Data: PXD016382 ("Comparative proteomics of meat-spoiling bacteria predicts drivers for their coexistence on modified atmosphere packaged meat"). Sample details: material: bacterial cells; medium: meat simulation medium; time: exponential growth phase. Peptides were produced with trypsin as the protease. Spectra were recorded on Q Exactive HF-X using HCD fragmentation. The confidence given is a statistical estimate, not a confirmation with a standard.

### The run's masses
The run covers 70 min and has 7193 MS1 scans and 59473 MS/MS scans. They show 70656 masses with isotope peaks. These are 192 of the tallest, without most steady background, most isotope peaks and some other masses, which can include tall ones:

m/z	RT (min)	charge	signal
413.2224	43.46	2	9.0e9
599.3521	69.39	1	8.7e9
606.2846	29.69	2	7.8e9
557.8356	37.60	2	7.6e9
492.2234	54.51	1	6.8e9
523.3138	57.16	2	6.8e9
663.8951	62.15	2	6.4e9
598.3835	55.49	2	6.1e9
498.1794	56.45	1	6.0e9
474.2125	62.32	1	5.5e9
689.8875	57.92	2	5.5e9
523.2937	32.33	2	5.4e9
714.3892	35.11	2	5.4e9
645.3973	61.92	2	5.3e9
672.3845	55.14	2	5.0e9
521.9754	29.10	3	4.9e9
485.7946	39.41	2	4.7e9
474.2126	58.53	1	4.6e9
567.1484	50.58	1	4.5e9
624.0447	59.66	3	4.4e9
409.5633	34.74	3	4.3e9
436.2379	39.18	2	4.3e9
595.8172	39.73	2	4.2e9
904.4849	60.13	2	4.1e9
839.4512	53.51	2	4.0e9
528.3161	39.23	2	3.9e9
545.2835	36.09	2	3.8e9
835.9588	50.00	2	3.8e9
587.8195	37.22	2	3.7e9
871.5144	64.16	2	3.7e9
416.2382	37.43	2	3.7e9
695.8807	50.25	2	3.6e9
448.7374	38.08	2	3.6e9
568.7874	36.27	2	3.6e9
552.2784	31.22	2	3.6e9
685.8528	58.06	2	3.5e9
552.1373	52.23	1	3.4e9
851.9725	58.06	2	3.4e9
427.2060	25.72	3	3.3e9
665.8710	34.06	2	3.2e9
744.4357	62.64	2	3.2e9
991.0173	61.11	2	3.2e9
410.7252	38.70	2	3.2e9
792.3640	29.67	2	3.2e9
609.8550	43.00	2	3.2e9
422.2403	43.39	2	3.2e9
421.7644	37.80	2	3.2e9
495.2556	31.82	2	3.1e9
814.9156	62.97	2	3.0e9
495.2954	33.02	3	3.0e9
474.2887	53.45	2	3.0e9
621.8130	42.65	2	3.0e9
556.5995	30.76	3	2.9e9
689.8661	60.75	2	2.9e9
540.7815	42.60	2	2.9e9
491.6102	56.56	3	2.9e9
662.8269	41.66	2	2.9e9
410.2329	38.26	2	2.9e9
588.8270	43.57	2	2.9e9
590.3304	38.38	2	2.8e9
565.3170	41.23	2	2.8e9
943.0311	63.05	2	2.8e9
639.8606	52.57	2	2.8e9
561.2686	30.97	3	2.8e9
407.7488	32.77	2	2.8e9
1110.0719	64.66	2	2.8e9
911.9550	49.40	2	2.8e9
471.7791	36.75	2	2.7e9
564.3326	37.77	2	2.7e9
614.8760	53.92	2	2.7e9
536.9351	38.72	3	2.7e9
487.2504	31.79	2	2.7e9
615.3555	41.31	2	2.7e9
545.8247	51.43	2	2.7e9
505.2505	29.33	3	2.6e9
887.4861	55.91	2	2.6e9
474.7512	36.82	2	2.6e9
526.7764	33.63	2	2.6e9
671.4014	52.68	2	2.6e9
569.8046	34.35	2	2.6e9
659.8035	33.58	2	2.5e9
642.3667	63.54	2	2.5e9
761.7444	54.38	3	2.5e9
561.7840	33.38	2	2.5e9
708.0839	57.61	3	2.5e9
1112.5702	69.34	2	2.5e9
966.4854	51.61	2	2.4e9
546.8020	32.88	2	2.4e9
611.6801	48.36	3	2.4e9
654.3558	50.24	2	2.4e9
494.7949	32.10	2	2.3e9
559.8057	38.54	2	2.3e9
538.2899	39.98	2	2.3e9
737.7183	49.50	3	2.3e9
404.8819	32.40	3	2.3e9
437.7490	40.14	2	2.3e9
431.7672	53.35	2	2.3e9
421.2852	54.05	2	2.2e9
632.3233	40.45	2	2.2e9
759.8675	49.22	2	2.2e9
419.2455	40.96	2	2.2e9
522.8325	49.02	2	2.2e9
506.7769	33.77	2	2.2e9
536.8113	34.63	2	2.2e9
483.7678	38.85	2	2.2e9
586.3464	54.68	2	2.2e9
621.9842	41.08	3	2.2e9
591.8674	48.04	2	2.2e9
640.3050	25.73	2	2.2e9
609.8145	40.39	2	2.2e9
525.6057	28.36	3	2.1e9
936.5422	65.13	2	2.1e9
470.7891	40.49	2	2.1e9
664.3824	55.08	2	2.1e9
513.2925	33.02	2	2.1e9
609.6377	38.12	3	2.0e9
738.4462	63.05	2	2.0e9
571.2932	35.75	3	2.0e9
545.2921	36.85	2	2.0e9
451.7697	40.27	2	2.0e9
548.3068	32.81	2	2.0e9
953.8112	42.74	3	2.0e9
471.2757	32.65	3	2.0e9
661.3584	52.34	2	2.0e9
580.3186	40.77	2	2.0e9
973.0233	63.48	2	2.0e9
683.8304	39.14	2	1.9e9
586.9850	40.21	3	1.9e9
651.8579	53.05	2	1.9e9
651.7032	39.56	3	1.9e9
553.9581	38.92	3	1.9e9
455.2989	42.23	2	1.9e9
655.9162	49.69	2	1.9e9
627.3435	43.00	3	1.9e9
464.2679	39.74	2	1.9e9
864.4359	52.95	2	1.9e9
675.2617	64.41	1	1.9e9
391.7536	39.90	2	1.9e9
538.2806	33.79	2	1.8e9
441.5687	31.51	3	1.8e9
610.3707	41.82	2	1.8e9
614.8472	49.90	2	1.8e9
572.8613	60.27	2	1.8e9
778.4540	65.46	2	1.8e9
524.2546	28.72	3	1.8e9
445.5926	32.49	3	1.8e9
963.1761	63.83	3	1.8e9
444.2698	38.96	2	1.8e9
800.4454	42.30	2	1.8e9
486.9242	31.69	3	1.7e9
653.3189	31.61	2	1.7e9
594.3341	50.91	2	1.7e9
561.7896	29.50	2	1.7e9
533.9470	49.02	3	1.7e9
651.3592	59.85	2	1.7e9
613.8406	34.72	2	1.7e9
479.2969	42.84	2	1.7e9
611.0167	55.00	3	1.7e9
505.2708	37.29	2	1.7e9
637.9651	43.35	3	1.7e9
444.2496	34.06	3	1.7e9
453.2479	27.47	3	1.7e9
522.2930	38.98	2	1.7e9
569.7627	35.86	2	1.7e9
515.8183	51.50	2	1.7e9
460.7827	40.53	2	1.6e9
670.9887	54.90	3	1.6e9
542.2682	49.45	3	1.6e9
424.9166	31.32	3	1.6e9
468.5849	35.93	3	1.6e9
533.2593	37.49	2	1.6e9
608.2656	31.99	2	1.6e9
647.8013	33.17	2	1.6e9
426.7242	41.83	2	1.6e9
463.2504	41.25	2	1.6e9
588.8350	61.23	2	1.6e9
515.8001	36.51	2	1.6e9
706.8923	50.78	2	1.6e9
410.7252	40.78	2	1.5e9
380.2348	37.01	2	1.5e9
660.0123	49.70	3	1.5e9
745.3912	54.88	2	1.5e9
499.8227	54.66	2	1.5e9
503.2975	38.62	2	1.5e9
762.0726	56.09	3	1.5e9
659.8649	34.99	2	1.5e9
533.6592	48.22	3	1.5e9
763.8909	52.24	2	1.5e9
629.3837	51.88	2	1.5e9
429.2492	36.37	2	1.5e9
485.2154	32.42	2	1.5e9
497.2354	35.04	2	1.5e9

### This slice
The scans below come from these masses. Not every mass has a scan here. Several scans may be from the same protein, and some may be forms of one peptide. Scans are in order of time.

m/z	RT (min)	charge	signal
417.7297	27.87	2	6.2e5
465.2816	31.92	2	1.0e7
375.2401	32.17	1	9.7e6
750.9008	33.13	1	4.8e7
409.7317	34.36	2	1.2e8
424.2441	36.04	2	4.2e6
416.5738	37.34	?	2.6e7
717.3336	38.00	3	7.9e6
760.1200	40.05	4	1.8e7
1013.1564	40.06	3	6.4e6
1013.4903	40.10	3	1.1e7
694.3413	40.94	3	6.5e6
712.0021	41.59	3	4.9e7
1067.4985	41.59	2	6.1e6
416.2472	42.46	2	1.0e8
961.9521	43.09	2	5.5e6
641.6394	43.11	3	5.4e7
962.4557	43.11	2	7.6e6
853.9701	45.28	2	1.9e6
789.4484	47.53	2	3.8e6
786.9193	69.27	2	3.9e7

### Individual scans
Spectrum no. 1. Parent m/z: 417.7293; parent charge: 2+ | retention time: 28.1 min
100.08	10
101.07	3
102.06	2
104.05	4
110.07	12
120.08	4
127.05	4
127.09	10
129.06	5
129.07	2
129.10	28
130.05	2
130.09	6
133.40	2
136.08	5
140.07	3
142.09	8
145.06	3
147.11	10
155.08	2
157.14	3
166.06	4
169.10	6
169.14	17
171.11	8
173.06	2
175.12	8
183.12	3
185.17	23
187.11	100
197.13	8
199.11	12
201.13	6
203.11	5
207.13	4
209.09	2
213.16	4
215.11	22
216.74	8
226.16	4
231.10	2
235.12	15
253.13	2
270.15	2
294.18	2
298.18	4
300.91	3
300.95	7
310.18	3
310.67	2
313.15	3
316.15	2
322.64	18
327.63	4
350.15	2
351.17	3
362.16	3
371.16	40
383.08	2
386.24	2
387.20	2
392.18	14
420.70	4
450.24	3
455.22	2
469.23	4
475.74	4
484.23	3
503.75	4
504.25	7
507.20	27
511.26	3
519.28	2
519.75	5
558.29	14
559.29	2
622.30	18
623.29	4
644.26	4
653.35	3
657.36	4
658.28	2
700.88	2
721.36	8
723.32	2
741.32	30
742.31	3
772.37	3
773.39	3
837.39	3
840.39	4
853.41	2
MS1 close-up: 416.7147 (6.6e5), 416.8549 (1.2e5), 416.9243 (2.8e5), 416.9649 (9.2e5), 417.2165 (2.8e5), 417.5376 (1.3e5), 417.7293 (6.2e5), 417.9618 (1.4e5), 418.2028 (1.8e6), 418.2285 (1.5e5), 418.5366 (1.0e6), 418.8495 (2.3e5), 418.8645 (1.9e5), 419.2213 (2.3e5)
Suggested sequence: IVGDVM[Oxidation]GK
Conf.: probable
Competing matches: none
Marked peaks: imm. M at 104.05 | y1-H2O+ at 129.10 | y1-NH3+ at 130.09 | y1+ at 147.11 | a2+ at 185.17 | y2-NH3+ at 187.11 | b2+ at 213.16 | y3+ at 351.17 | y4-CH4SO+ at 386.24 | y4+ at 450.24 | y6-CH4SO+ at 558.29 | y6+ at 622.30 | y7-CH4SO+ at 657.36 | y7+ at 721.36

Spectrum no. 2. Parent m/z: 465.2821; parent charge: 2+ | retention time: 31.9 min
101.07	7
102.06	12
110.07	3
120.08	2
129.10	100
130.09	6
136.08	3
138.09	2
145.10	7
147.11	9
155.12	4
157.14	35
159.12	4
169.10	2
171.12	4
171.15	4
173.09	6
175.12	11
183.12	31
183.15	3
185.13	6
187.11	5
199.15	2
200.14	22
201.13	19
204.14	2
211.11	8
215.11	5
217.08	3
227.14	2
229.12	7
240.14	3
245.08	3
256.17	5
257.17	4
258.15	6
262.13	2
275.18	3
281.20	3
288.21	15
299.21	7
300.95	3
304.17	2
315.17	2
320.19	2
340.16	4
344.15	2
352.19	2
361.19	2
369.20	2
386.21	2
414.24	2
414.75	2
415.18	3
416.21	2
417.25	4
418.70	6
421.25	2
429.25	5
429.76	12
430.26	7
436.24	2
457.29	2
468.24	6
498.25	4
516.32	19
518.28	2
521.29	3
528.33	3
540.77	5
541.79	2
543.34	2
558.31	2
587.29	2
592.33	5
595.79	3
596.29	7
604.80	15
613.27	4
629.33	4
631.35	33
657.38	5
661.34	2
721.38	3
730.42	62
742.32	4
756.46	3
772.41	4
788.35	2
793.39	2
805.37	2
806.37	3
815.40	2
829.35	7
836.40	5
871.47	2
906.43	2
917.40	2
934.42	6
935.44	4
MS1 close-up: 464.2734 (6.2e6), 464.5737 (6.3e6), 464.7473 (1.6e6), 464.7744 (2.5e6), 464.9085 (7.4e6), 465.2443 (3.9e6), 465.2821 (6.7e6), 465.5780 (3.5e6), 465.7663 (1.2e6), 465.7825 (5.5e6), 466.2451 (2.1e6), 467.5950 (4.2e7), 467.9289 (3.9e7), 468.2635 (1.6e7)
Suggested sequence: AKVDVEIR
Conf.: confident
Competing matches: none
Marked peaks: imm. E at 102.06 | y1+ at 175.12 | b2-NH3+ at 183.12 | b2+ at 200.14 | b3-H2O+ at 281.20 | y2+ at 288.21 | b3+ at 299.21 | int(DVE) at 344.15 | b4+ at 414.24 | y3+ at 417.25 | y7-NH3++ at 421.25 | y7++ at 429.76 | y4+ at 516.32 | y5+ at 631.35 | y6+ at 730.42
Likely interfering peptide: EVEVVDEAAM[Oxidation]KR (3+), giving b2+ at 229.12 | y4+ at 521.29 | y5+ at 592.33 | y6+ at 721.38 | y7+ at 836.40

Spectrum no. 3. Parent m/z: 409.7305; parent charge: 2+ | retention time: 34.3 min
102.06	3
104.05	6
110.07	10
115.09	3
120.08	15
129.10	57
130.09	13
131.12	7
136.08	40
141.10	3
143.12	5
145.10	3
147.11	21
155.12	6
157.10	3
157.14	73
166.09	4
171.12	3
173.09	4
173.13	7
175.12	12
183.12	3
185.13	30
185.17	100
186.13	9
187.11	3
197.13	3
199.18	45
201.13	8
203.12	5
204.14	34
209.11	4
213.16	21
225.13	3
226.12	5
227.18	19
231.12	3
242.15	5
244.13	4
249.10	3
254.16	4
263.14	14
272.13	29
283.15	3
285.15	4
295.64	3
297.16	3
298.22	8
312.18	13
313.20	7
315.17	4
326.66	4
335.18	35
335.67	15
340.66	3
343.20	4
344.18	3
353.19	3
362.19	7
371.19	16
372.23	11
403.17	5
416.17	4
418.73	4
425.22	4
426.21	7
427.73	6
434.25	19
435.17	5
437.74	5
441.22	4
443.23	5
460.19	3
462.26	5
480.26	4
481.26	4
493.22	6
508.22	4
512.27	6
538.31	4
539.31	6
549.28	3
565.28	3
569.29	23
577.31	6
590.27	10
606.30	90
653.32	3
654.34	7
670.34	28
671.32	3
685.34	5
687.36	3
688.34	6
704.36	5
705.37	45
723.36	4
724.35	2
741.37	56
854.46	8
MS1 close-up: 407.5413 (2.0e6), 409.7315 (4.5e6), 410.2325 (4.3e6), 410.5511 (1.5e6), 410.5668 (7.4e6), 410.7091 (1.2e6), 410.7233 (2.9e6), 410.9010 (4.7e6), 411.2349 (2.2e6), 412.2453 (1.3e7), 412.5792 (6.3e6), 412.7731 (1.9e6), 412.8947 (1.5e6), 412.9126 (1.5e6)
Compared with scan 1, this peptide measures about 16.00 Da lighter. The peaks in common include that scan's b2+ and y1+. Shifted by that mass: scan 1's y3+ to 335.18, y4+ to 434.25, y6+ to 606.30, y7+ to 705.37.
Suggested sequence: IVGDVMGK
Conf.: confident
Competing matches: none
Marked peaks: imm. M at 104.05 | y1-H2O+ at 129.10 | y1-NH3+ at 130.09 | y1+ at 147.11 | a2+ at 185.17 | y2-H2O+ at 186.13 | y2-NH3+ at 187.11 | y2+ at 204.14 | b2+ at 213.16 | int(VGD) at 272.13 | y3+ at 335.18 | y7-H2O++ at 344.18 | y7++ at 353.19 | int(GDVM) at 403.17 | y4+ at 434.25 | y5+ at 549.28 | y6+ at 606.30 | b7-H2O+ at 654.34 | y7-H2O+ at 687.36 | y7-NH3+ at 688.34 | y7+ at 705.37

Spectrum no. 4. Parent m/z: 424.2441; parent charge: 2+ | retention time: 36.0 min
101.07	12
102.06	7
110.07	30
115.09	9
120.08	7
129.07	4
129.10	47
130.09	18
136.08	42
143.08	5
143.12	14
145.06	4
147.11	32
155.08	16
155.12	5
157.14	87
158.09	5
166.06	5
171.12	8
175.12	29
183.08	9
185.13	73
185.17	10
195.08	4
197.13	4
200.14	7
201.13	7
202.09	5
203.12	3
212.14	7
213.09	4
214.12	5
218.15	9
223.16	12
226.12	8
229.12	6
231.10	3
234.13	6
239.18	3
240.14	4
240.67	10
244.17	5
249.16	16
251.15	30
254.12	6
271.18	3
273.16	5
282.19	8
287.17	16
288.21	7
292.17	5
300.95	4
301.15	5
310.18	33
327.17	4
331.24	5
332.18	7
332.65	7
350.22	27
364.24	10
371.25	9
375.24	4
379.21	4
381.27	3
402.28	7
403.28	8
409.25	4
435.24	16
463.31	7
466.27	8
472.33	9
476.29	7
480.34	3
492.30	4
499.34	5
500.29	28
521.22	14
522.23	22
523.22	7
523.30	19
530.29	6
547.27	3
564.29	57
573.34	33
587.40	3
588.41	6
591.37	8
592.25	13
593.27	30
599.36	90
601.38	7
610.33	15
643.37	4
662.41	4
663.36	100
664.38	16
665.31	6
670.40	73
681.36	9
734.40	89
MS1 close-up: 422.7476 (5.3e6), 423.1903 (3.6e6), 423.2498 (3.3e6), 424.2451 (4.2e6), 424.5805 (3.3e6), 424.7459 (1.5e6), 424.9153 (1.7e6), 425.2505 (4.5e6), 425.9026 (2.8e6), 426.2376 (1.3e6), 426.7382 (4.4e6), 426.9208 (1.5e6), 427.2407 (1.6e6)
Suggested sequence: IAVEM[Oxidation]LR
Conf.: confident
Competing matches: none
Marked peaks: imm. E at 102.06 | a2+ at 157.14 | y1-NH3+ at 158.09 | y1+ at 175.12 | b2+ at 185.13 | y2-NH3+ at 271.18 | y2+ at 288.21 | y5++ at 332.18 | y3-CH4SO+ at 371.25 | y3+ at 435.24 | y4-CH4SO+ at 500.29 | y4+ at 564.29 | y5-CH4SO+ at 599.36 | y5+ at 663.36 | y6-CH4SO+ at 670.40 | y6+ at 734.40
Likely interfering peptide: VLHIQASGGVYK (3+), giving y1+ at 147.11 | y2+ at 310.18 | b3+ at 350.22 | y3+ at 409.25 | b4+ at 463.31 | y4+ at 466.27 | y5+ at 523.30 | b5+ at 591.37 | y6+ at 610.33 | b6+ at 662.41 | y7+ at 681.36

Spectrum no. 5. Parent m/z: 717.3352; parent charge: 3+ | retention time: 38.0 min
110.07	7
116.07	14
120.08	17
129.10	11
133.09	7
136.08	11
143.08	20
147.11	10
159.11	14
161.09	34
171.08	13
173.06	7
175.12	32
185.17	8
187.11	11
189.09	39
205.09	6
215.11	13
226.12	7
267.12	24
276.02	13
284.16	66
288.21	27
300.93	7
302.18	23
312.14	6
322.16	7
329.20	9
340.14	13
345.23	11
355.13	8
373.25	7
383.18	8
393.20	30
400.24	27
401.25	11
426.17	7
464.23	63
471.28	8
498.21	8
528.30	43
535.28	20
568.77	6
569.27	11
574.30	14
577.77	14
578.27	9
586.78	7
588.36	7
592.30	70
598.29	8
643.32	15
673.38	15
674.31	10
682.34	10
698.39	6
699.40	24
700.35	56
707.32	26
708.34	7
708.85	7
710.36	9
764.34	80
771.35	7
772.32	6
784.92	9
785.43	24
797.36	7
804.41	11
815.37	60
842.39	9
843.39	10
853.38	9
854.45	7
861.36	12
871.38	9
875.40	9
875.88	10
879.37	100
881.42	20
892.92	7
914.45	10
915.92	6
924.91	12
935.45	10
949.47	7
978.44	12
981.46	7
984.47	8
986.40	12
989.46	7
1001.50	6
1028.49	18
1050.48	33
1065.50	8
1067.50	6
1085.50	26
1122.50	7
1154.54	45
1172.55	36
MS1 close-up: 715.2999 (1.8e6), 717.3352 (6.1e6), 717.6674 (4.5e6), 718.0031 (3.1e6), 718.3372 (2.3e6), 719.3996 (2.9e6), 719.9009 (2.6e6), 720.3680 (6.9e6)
Suggested sequence: STLVDGHGNFGSVDGDGAAAM[Oxidation]R
Conf.: confident
Competing matches: none
Marked peaks: imm. H at 110.07 | imm. F at 120.08 | int(AA) at 143.08 | int(SV-CO) at 159.11 | a2+ at 161.09 | b2-H2O+ at 171.08 | int(DG) at 173.06 | y1+ at 175.12 | int(SV) at 187.11 | b2+ at 189.09 | int(VD) at 215.11 | b3-H2O+ at 284.16 | b3+ at 302.18 | y2+ at 322.16 | y3-CH4SO+ at 329.20 | a4+ at 373.25 | y3+ at 393.20 | y4-CH4SO+ at 400.24 | b4+ at 401.25 | y4+ at 464.23 | y5-CH4SO+ at 471.28 | y6-CH4SO+ at 528.30 | y5+ at 535.28 | b12-H2O++ at 577.77 | b12-NH3++ at 578.27 | b12++ at 586.78 | y6+ at 592.30 | y7-CH4SO+ at 643.32 | y8-CH4SO+ at 700.35 | y7+ at 707.32 | b7+ at 710.36 | y8+ at 764.34 | y9-CH4SO+ at 815.37 | y9-H2O+ at 861.36 | y9+ at 879.37 | b9+ at 881.42 | y10-CH4SO+ at 914.45 | y19-H2O++ at 915.92 | y19++ at 924.91 | y10+ at 978.44 | y20++ at 981.46 | b10+ at 1028.49 | b11-H2O+ at 1067.50 | b11+ at 1085.50 | y12+ at 1122.50 | b12-H2O+ at 1154.54 | b12+ at 1172.55

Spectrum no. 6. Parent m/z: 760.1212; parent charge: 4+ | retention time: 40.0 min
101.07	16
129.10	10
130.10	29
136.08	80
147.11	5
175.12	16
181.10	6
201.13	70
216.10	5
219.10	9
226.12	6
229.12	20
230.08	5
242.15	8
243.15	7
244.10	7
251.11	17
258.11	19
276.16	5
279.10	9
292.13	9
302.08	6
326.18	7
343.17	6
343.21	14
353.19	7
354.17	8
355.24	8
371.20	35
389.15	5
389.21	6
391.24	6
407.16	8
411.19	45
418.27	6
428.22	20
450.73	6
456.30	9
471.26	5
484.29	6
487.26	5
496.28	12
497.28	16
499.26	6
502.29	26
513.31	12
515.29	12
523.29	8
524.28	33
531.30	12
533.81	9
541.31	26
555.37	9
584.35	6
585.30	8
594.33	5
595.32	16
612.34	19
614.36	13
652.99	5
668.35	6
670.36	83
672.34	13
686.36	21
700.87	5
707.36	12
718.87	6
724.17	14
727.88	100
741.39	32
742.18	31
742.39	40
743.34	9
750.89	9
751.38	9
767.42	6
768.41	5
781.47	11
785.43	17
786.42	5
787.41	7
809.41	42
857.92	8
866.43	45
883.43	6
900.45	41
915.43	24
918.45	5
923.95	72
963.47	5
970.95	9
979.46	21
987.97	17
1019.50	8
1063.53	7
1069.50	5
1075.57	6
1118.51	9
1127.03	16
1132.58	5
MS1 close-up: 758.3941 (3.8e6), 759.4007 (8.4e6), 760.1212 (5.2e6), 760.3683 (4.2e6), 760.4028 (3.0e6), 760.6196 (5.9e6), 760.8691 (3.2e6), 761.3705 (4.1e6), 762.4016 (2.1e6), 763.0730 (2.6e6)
Suggested sequence: DINKNTVDYQDNYDGSEREPEVLPAR
Conf.: confident
Competing matches: none
Marked peaks: imm. Q at 101.07 | imm. Y at 136.08 | y1+ at 175.12 | a2+ at 201.13 | int(NT) at 216.10 | b2+ at 229.12 | int(DN) at 230.08 | int(NK) at 243.15 | int(QD) at 244.10 | int(DY-CO) at 251.11 | int(DY) at 279.10 | int(YQ) at 292.13 | b3+ at 343.17 | y3+ at 343.21 | y7++ at 391.24 | int(DYQ) at 407.16 | b8++ at 450.73 | y4+ at 456.30 | b4+ at 471.26 | y9++ at 533.81 | y5+ at 555.37 | b6-H2O+ at 668.35 | y12++ at 670.36 | b6+ at 686.36 | y13-H2O++ at 718.87 | y13++ at 727.88 | b7-H2O+ at 767.42 | b7-NH3+ at 768.41 | y7+ at 781.47 | b7+ at 785.43 | y14++ at 809.41 | y15-NH3++ at 857.92 | y15++ at 866.43 | b8-NH3+ at 883.43 | b8+ at 900.45 | y16-NH3++ at 915.43 | y16++ at 923.95 | y17-NH3++ at 979.46 | y17++ at 987.97 | b9+ at 1063.53 | y18++ at 1069.50 | y19-NH3++ at 1118.51 | y19++ at 1127.03

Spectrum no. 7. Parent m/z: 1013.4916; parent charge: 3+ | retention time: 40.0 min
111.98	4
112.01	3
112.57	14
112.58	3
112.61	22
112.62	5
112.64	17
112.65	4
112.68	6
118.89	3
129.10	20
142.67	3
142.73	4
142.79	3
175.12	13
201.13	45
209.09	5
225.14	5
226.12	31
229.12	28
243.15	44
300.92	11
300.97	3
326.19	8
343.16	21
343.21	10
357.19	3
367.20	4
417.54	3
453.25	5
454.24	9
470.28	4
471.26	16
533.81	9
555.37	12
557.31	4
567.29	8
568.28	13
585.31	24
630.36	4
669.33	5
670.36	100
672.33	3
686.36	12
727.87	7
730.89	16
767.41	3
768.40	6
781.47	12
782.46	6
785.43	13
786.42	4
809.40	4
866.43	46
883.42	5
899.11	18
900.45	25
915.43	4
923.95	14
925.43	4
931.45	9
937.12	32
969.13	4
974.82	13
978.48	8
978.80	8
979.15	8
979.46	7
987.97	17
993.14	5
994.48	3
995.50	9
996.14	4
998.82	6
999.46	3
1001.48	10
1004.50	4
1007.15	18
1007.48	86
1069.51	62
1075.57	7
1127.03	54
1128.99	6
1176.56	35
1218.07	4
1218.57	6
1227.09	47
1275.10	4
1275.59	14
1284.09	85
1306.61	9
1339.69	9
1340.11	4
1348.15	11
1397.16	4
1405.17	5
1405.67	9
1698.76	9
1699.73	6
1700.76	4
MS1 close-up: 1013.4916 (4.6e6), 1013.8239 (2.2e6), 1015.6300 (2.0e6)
Suggested sequence: DINKNTVDYQDNYDGSEREPEVLPAR as its M+1 isotope
Conf.: confident
Competing matches: none
Marked peaks: y1+ at 175.12 | a2+ at 201.13 | b2+ at 229.12 | int(NK) at 243.15 | y3-NH3+ at 326.19 | b3+ at 343.16 | y3+ at 343.21 | int(NKN) at 357.19 | b4-H2O+ at 453.25 | b4-NH3+ at 454.24 | int(INKN) at 470.28 | b4+ at 471.26 | y9++ at 533.81 | y5+ at 555.37 | a5+ at 557.31 | b5-H2O+ at 567.29 | b5-NH3+ at 568.28 | b5+ at 585.31 | b6-NH3+ at 669.33 | y12++ at 670.36 | b6+ at 686.36 | y13++ at 727.87 | b7-H2O+ at 767.41 | b7-NH3+ at 768.40 | y7+ at 781.47 | b7+ at 785.43 | y14++ at 809.40 | y15++ at 866.43 | b8-NH3+ at 883.42 | b8+ at 900.45 | y16-NH3++ at 915.43 | y16++ at 923.95 | y24+++ at 937.12 | y25+++ at 974.82 | y17-NH3++ at 979.46 | y17++ at 987.97 | p-H2O+++ at 1007.15 | p-NH3+++ at 1007.48 | y18++ at 1069.51 | y19++ at 1127.03 | b19++ at 1128.99 | y20++ at 1176.56 | y21-H2O++ at 1218.07 | y21-NH3++ at 1218.57 | y21++ at 1227.09 | y22-H2O++ at 1275.10 | y22-NH3++ at 1275.59 | y22++ at 1284.09 | b11+ at 1306.61 | y23++ at 1348.15 | y24++ at 1405.17 | y24++ isotope at 1405.67 | b14+ at 1698.76

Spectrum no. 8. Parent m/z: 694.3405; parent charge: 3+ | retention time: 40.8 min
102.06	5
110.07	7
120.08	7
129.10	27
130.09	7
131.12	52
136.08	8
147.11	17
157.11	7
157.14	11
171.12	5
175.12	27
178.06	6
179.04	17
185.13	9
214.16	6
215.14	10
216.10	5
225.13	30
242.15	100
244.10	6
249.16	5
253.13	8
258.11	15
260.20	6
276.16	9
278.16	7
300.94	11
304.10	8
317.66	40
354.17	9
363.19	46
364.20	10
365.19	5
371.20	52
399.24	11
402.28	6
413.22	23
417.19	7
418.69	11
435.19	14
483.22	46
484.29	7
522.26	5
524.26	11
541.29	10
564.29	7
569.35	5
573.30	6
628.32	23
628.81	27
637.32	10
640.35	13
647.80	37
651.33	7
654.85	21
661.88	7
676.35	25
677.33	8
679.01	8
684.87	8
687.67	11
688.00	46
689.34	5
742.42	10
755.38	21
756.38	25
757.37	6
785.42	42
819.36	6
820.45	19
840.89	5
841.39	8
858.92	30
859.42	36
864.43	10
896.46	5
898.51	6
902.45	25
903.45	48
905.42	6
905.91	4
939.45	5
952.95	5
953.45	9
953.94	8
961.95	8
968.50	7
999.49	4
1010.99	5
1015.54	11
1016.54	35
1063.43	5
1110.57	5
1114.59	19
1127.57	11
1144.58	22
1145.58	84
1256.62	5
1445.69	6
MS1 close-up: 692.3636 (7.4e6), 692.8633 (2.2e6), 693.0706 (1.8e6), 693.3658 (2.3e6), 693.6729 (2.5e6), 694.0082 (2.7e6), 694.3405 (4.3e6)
Suggested sequence: RIEGITDLTDESDRDGMR as its M+2 isotope
Conf.: confident
Competing matches: none
Marked peaks: imm. E at 102.06 | y1-H2O+ at 157.11 | y1+ at 175.12 | int(DGM) at 304.10 | y5++ at 317.66 | y3+ at 363.19 | b3+ at 399.24 | y7++ at 418.69 | y8++ at 483.22 | b5+ at 569.35 | y11++ at 647.80 | p-H2O+++ at 687.67 | p-NH3+++ at 688.00 | b7+ at 785.42 | y15++ at 840.89 | y15++ isotope at 841.39 | b15++ at 858.92 | b15++ isotope at 859.42 | b8+ at 898.51 | b17++ at 952.95 | y17-NH3++ at 953.45 | y17++ at 961.95 | y9-NH3+ at 1063.43 | b10+ at 1114.59 | b13+ at 1445.69

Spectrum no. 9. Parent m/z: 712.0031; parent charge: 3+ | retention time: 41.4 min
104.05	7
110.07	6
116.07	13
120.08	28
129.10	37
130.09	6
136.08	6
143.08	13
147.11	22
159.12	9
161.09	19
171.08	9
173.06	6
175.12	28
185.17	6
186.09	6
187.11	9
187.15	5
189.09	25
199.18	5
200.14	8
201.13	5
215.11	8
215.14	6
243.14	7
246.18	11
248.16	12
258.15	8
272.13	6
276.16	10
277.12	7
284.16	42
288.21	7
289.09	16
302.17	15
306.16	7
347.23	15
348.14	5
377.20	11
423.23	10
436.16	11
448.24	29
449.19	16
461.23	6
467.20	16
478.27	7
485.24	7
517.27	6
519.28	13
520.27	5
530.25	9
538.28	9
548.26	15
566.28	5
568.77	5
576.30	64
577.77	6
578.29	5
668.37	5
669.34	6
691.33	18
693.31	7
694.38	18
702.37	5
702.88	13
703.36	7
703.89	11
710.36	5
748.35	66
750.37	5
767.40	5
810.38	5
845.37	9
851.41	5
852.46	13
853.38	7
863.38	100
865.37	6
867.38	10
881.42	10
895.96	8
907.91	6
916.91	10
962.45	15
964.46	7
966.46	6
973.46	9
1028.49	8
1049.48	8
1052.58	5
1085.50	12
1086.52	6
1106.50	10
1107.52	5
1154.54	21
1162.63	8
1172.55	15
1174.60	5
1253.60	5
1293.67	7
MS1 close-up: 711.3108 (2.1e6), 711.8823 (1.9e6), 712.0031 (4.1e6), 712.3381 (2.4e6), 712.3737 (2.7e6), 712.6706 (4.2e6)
Against scan 5, this peptide measures about 16.00 Da lighter. Shared peaks include that scan's b2+, b3+, b7+, b9+, b10+, b12+ and y1+. Moved by the same mass: that scan's y2+ to 306.16, y3+ to 377.20, y4+ to 448.24, y5+ to 519.28, y6+ to 576.30.
Suggested sequence: STLVDGHGNFGSVDGDGAAAMR
Conf.: confident
Competing matches: none
Marked peaks: imm. M at 104.05 | imm. H at 110.07 | imm. F at 120.08 | int(AA) at 143.08 | int(SV-CO) at 159.12 | a2+ at 161.09 | b2-H2O+ at 171.08 | int(DG) at 173.06 | y1+ at 175.12 | int(SV) at 187.11 | int(TL-CO) at 187.15 | b2+ at 189.09 | int(VD) at 215.11 | int(TL) at 215.14 | int(VDG) at 272.13 | b3-H2O+ at 284.16 | b3+ at 302.17 | y2+ at 306.16 | y3+ at 377.20 | y4+ at 448.24 | y5+ at 519.28 | y6+ at 576.30 | b12-H2O++ at 577.77 | y7+ at 691.33 | b7+ at 710.36 | y8+ at 748.35 | y9-H2O+ at 845.37 | y9+ at 863.38 | y18++ at 867.38 | b9+ at 881.42 | y19-H2O++ at 907.91 | y19++ at 916.91 | y10+ at 962.45 | y20++ at 973.46 | b10+ at 1028.49 | y11+ at 1049.48 | y12+ at 1106.50 | b12-H2O+ at 1154.54 | b12+ at 1172.55 | b13-H2O+ at 1253.60

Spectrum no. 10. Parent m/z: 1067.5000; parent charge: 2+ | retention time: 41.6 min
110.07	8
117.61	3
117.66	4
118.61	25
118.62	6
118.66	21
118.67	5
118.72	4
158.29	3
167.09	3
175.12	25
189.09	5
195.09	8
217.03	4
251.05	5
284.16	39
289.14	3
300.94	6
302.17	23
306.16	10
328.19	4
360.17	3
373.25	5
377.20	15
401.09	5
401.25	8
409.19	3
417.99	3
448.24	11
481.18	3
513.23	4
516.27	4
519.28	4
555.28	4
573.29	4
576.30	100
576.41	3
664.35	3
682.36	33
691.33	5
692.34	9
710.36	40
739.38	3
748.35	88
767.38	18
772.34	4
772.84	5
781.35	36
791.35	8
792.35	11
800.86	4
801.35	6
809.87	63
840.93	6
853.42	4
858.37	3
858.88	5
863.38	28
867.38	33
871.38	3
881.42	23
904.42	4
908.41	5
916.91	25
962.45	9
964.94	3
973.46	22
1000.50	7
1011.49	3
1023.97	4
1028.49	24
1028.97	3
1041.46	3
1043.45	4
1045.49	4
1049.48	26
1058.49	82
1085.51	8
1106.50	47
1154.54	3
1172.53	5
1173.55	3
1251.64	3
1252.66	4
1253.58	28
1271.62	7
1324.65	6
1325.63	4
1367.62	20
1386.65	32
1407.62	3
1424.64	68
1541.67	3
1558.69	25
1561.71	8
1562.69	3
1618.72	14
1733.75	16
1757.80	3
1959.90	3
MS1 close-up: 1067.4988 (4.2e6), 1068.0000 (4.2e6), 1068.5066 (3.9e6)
The same neutral mass as scan 9, in a different charge state and at about the same time. The peaks in common include scan 9's y8+, y9+, y10+, y11+, y12+, y18++, y19++ and y20++.
Suggested sequence: STLVDGHGNFGSVDGDGAAAMR
Conf.: confident
Competing matches: none
Marked peaks: imm. H at 110.07 | int(GH-CO) at 167.09 | y1+ at 175.12 | b2+ at 189.09 | int(GH) at 195.09 | b3-H2O+ at 284.16 | y2-NH3+ at 289.14 | b3+ at 302.17 | y2+ at 306.16 | int(LVD) at 328.19 | y3-NH3+ at 360.17 | a4+ at 373.25 | y3+ at 377.20 | b4+ at 401.25 | int(VDGH) at 409.19 | y4+ at 448.24 | b5+ at 516.27 | y5+ at 519.28 | b6-H2O+ at 555.28 | b6+ at 573.29 | y6+ at 576.30 | a7+ at 682.36 | y7+ at 691.33 | b7-H2O+ at 692.34 | b7+ at 710.36 | a8+ at 739.38 | y8+ at 748.35 | b8+ at 767.38 | y16-H2O++ at 772.34 | y16-NH3++ at 772.84 | y16++ at 781.35 | y17-H2O++ at 800.86 | y17-NH3++ at 801.35 | y17++ at 809.87 | y18-H2O++ at 858.37 | y18-H2O++ isotope at 858.88 | y9+ at 863.38 | y18++ at 867.38 | b9+ at 881.42 | y19-NH3++ at 908.41 | y19++ at 916.91 | y10+ at 962.45 | y20-NH3++ at 964.94 | y20++ at 973.46 | a10+ at 1000.50 | y21++ at 1023.97 | b10+ at 1028.49 | y11+ at 1049.48 | p-H2O++ at 1058.49 | b11+ at 1085.51 | y12+ at 1106.50 | b12-H2O+ at 1154.54 | y13+ at 1253.58 | b13+ at 1271.62 | y14+ at 1367.62 | b14+ at 1386.65 | y15-NH3+ at 1407.62 | y15+ at 1424.64 | b16-NH3+ at 1541.67 | b16+ at 1558.69 | y16+ at 1561.71 | y17+ at 1618.72 | y18+ at 1733.75 | b19+ at 1757.80

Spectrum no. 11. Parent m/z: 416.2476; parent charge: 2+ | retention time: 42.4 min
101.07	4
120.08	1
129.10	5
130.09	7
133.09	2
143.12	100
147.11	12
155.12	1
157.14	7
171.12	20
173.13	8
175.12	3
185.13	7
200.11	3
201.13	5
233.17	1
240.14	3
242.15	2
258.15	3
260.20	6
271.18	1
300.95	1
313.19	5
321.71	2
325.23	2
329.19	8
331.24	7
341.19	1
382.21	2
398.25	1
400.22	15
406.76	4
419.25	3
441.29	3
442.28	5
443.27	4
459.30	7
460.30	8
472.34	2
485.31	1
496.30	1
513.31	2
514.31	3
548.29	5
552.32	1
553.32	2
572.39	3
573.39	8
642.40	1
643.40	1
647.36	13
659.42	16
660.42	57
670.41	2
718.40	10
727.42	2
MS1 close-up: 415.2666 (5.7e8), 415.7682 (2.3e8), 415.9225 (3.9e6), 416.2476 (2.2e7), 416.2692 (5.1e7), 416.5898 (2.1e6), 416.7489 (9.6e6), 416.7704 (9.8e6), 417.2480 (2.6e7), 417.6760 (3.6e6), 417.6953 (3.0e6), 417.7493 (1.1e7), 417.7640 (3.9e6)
Compared with scan 4, the neutral mass is about 15.99 Da lighter. Recurring here: that scan's b2+ and y1+. Moved by the same mass: scan 4's y3+ to 419.25, y4+ to 548.29, y5+ to 647.36, y6+ to 718.40.
Suggested sequence: IAVEMLR
Conf.: probable
Competing matches: none
Marked peaks: a2+ at 157.14 | y1+ at 175.12 | b2+ at 185.13 | y2-NH3+ at 271.18 | y3+ at 419.25 | y4+ at 548.29 | y5+ at 647.36 | y6+ at 718.40

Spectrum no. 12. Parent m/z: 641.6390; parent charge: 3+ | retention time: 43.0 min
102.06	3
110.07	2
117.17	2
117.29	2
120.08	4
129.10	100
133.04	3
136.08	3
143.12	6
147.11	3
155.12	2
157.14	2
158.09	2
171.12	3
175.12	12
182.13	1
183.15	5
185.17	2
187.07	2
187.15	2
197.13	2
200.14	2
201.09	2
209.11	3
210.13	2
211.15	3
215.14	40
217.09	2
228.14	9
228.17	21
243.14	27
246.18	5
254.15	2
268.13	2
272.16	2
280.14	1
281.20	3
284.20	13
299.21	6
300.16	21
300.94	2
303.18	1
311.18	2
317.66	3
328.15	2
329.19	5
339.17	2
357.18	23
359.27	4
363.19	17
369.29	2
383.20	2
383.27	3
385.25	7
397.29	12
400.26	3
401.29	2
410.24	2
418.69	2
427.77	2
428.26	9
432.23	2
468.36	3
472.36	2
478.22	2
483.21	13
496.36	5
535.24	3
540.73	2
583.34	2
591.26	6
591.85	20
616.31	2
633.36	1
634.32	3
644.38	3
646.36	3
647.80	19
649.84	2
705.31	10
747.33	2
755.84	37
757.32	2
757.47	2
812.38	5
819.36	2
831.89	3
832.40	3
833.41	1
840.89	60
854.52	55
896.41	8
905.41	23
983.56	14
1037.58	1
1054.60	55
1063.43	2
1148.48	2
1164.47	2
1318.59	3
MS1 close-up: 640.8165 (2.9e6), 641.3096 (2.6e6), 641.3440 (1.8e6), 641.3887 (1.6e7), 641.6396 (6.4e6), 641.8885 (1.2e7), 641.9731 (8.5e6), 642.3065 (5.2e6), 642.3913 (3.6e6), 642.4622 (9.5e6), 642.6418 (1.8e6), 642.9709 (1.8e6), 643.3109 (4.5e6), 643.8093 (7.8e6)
Suggested sequence: IEGITDLTDESDRDGMR
Conf.: confident
Competing matches: none
Marked peaks: imm. E at 102.06 | y1-NH3+ at 158.09 | y1+ at 175.12 | a2+ at 215.14 | b2+ at 243.14 | a3+ at 272.16 | b3+ at 300.16 | y5++ at 317.66 | y3+ at 363.19 | y7++ at 418.69 | y4+ at 478.22 | y8++ at 483.21 | y9++ at 540.73 | y10++ at 591.26 | y5-H2O+ at 616.31 | y5+ at 634.32 | y11++ at 647.80 | y12++ at 705.31 | y13++ at 755.84 | y14++ at 812.38 | y15-H2O++ at 831.89 | y15++ at 840.89 | y16-H2O++ at 896.41 | y16++ at 905.41 | y9-NH3+ at 1063.43 | y10-NH3+ at 1164.47

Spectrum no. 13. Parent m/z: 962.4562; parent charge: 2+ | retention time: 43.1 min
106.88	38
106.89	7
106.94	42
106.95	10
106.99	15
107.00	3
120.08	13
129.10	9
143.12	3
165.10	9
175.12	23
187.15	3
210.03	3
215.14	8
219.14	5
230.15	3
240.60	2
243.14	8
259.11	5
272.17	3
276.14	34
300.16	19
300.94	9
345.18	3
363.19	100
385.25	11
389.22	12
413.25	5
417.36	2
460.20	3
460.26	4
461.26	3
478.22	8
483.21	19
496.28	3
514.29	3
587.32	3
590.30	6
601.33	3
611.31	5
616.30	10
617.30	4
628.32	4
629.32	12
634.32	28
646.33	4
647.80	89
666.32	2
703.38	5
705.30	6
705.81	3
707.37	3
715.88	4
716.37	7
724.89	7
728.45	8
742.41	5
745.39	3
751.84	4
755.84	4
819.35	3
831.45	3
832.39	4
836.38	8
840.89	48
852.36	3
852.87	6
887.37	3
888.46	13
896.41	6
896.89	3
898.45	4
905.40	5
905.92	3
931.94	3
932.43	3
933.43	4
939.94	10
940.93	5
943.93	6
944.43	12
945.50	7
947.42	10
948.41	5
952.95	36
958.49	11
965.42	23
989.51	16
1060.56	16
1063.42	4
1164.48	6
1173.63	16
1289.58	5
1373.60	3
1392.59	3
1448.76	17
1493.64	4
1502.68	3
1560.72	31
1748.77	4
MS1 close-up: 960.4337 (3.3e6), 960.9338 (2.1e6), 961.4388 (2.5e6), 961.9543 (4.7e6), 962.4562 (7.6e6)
Suggested sequence: IEGITDLTDESDRDGMR as its M+1 isotope
Conf.: confident
Competing matches: none
Marked peaks: y1+ at 175.12 | a2+ at 215.14 | b2+ at 243.14 | a3+ at 272.17 | b3+ at 300.16 | y3+ at 363.19 | a4+ at 385.25 | b4+ at 413.25 | y4-H2O+ at 460.20 | y4+ at 478.22 | y8++ at 483.21 | b5-H2O+ at 496.28 | b5+ at 514.29 | a6+ at 601.33 | b6-H2O+ at 611.31 | y5-H2O+ at 616.30 | b6+ at 629.32 | y5+ at 634.32 | y11++ at 647.80 | y12++ at 705.30 | b7+ at 742.41 | y13++ at 755.84 | y7-NH3+ at 819.35 | y7+ at 836.38 | y15++ at 840.89 | y16-H2O++ at 896.41 | y16-NH3++ at 896.89 | y16++ at 905.40 | y8-H2O+ at 947.42 | y8-NH3+ at 948.41 | p-H2O++ at 952.95 | b9+ at 958.49 | y8+ at 965.42 | y9-NH3+ at 1063.42 | y10-NH3+ at 1164.48 | b12+ at 1289.58 | y12-NH3+ at 1392.59 | y13-NH3+ at 1493.64 | b14+ at 1560.72 | b16+ at 1748.77

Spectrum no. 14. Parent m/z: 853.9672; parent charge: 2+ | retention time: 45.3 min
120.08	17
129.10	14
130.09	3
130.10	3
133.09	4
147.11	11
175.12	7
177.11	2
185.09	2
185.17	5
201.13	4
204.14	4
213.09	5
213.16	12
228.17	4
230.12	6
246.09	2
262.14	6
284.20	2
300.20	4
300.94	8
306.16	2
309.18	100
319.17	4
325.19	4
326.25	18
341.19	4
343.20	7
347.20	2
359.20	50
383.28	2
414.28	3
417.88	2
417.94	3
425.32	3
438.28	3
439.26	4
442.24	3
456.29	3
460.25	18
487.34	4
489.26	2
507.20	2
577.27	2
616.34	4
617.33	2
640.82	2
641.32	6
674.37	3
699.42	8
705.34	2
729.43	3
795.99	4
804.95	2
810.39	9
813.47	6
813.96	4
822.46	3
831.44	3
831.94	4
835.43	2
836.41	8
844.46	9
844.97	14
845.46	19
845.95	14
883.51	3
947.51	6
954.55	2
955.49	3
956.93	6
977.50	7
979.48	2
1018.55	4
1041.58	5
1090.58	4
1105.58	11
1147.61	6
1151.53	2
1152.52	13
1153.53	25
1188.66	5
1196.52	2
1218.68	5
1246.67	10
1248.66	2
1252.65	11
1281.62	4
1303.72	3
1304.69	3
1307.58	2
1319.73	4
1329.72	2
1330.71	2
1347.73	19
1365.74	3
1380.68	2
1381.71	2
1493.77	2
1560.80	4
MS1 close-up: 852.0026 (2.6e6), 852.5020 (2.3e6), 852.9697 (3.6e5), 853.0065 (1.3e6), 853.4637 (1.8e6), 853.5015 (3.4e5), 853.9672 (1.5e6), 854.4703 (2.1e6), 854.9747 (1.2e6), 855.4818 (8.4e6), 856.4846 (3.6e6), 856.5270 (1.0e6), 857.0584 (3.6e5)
Suggested sequence: RILYGMNELGVTPDK as its M+1 isotope
Conf.: confident
Competing matches: none
Marked peaks: y1-H2O+ at 129.10 | y1-NH3+ at 130.09 | y1+ at 147.11 | y2+ at 262.14 | y3-H2O+ at 341.19 | y3+ at 359.20 | b3+ at 383.28 | y4-H2O+ at 442.24 | y4+ at 460.25 | y6+ at 616.34 | b12++ at 674.37 | y7+ at 729.43 | b7-NH3+ at 831.44 | p-H2O++ at 844.46 | p-H2O++ isotope at 844.97 | p-H2O++ 2nd isotope at 845.46 | y9-NH3+ at 955.49 | b8+ at 977.50 | b9+ at 1090.58 | b10+ at 1147.61 | a11+ at 1218.68 | b11+ at 1246.67 | a12+ at 1319.73 | b12-H2O+ at 1329.72 | b12-NH3+ at 1330.71 | b12+ at 1347.73

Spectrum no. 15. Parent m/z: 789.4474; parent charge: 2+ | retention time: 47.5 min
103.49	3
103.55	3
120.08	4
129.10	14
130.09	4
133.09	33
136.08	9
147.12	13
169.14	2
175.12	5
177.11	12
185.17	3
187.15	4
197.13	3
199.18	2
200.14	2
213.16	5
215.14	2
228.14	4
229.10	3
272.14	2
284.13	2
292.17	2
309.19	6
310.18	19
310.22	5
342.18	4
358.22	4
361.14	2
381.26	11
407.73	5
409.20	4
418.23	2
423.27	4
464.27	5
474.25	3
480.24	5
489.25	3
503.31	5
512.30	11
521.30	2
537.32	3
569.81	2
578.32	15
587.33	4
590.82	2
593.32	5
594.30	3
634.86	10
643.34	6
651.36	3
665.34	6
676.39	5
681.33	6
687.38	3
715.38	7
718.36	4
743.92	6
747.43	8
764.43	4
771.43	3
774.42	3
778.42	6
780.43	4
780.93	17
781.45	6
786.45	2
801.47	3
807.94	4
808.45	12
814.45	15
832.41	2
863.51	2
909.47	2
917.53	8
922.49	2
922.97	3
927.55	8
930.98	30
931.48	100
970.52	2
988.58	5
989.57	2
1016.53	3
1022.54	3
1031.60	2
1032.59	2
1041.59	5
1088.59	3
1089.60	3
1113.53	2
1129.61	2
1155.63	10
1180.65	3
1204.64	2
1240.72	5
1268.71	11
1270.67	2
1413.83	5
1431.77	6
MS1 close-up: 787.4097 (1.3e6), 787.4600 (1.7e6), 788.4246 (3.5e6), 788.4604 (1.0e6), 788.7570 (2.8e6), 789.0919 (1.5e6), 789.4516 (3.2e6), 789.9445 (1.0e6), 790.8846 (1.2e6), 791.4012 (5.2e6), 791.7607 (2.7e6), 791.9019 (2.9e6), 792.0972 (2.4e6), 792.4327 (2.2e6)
Suggested sequence: RDVSASVVLNNLYK
Conf.: confident
Competing matches: none
Marked peaks: y1-H2O+ at 129.10 | y1-NH3+ at 130.09 | imm. Y at 136.08 | y1+ at 147.12 | b2+ at 272.14 | y2-H2O+ at 292.17 | y2+ at 310.18 | int(LNN) at 342.18 | b8++ at 407.73 | y3+ at 423.27 | b9++ at 464.27 | b10++ at 521.30 | b11-NH3++ at 569.81 | b11++ at 578.32 | b12++ at 634.86 | y5+ at 651.36 | b7+ at 715.38 | y6+ at 764.43 | p-NH3++ at 780.93 | a8+ at 786.45 | b8+ at 814.45 | y7+ at 863.51 | y9-H2O+ at 1031.60 | y9-NH3+ at 1032.59 | b10+ at 1041.59 | b11+ at 1155.63 | a12+ at 1240.72 | b12+ at 1268.71 | b13+ at 1431.77

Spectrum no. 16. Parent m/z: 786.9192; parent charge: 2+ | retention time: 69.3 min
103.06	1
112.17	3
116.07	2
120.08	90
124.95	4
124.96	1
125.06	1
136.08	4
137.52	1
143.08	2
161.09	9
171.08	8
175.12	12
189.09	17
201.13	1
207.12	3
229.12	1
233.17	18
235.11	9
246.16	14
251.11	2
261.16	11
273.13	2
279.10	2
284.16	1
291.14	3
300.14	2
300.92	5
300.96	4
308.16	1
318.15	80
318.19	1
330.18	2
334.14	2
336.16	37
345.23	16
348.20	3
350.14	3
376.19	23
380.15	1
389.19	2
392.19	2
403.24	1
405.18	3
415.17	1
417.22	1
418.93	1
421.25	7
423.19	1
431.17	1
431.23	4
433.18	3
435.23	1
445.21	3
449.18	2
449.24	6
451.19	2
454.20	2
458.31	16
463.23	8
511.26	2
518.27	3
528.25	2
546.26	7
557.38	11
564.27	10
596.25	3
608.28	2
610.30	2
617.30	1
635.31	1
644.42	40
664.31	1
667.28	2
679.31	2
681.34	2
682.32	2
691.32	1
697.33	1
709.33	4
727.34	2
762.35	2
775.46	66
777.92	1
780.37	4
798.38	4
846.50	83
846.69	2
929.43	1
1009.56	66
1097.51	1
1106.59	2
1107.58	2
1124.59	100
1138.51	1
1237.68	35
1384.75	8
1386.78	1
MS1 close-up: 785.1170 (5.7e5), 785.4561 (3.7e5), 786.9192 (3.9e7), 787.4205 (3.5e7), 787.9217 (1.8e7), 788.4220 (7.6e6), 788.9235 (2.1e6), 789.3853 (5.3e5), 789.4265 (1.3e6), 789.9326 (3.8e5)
Suggested sequence: TSFLDYAMSVIVAR
Conf.: confident
Competing matches: none
Marked peaks: imm. F at 120.08 | imm. Y at 136.08 | a2+ at 161.09 | b2-H2O+ at 171.08 | y1+ at 175.12 | b2+ at 189.09 | int(LD-CO) at 201.13 | int(SF-CO) at 207.12 | int(LD) at 229.12 | int(FL-CO) at 233.17 | int(SF) at 235.11 | y2+ at 246.16 | int(DY-CO) at 251.11 | int(FL) at 261.16 | int(DY) at 279.10 | a3+ at 308.16 | b3-H2O+ at 318.15 | b3+ at 336.16 | y3+ at 345.23 | int(SFL) at 348.20 | int(DYA) at 350.14 | int(FLD) at 376.19 | int(AMSV) at 389.19 | int(LDY) at 392.19 | a4+ at 421.25 | b4-H2O+ at 431.23 | b4+ at 449.24 | y4+ at 458.31 | int(SFLD) at 463.23 | b5-H2O+ at 546.26 | y5+ at 557.38 | b5+ at 564.27 | y6+ at 644.42 | b6-H2O+ at 709.33 | b6+ at 727.34 | y7+ at 775.46 | b7-H2O+ at 780.37 | b7+ at 798.38 | y8+ at 846.50 | y9+ at 1009.56 | b10-H2O+ at 1097.51 | y10+ at 1124.59 | y11+ at 1237.68 | y12+ at 1384.75

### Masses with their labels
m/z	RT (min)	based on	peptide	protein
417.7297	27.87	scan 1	IVGDVM[Oxidation]GK	gyrA
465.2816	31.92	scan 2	AKVDVEIR	gyrA
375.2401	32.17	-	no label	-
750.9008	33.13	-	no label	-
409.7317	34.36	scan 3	IVGDVMGK	gyrA
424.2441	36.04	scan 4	IAVEM[Oxidation]LR	gyrA
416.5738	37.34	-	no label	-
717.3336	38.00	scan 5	STLVDGHGNFGSVDGDGAAAM[Oxidation]R	gyrA
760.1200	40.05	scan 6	DINKNTVDYQDNYDGSEREPEVLPAR	gyrA
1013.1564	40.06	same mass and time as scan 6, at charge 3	DINKNTVDYQDNYDGSEREPEVLPAR	gyrA
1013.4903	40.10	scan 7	DINKNTVDYQDNYDGSEREPEVLPAR as its M+1 isotope	gyrA
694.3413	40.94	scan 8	RIEGITDLTDESDRDGMR as its M+2 isotope	gyrA
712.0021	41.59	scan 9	STLVDGHGNFGSVDGDGAAAMR	gyrA
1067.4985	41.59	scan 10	STLVDGHGNFGSVDGDGAAAMR	gyrA
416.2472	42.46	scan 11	IAVEMLR	gyrA
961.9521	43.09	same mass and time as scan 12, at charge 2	IEGITDLTDESDRDGMR	gyrA
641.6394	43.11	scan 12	IEGITDLTDESDRDGMR	gyrA
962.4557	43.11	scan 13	IEGITDLTDESDRDGMR as its M+1 isotope	gyrA
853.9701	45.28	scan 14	RILYGMNELGVTPDK as its M+1 isotope	gyrA
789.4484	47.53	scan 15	RDVSASVVLNNLYK	gyrA
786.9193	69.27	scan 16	TSFLDYAMSVIVAR	gyrA

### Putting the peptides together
- Scans 1, 2, 3, 4, 5, 6, 7, 8, 9, 10, 11, 12, 13, 14, 15 and 16: 10 peptides of DNA gyrase subunit A (gyrA, A0A2R8A4Q2). These scans cover residues 20-33, 48-62, 70-77, 101-122, 131-163, 245-252, 285-302 and 309-322 of its 828 residues.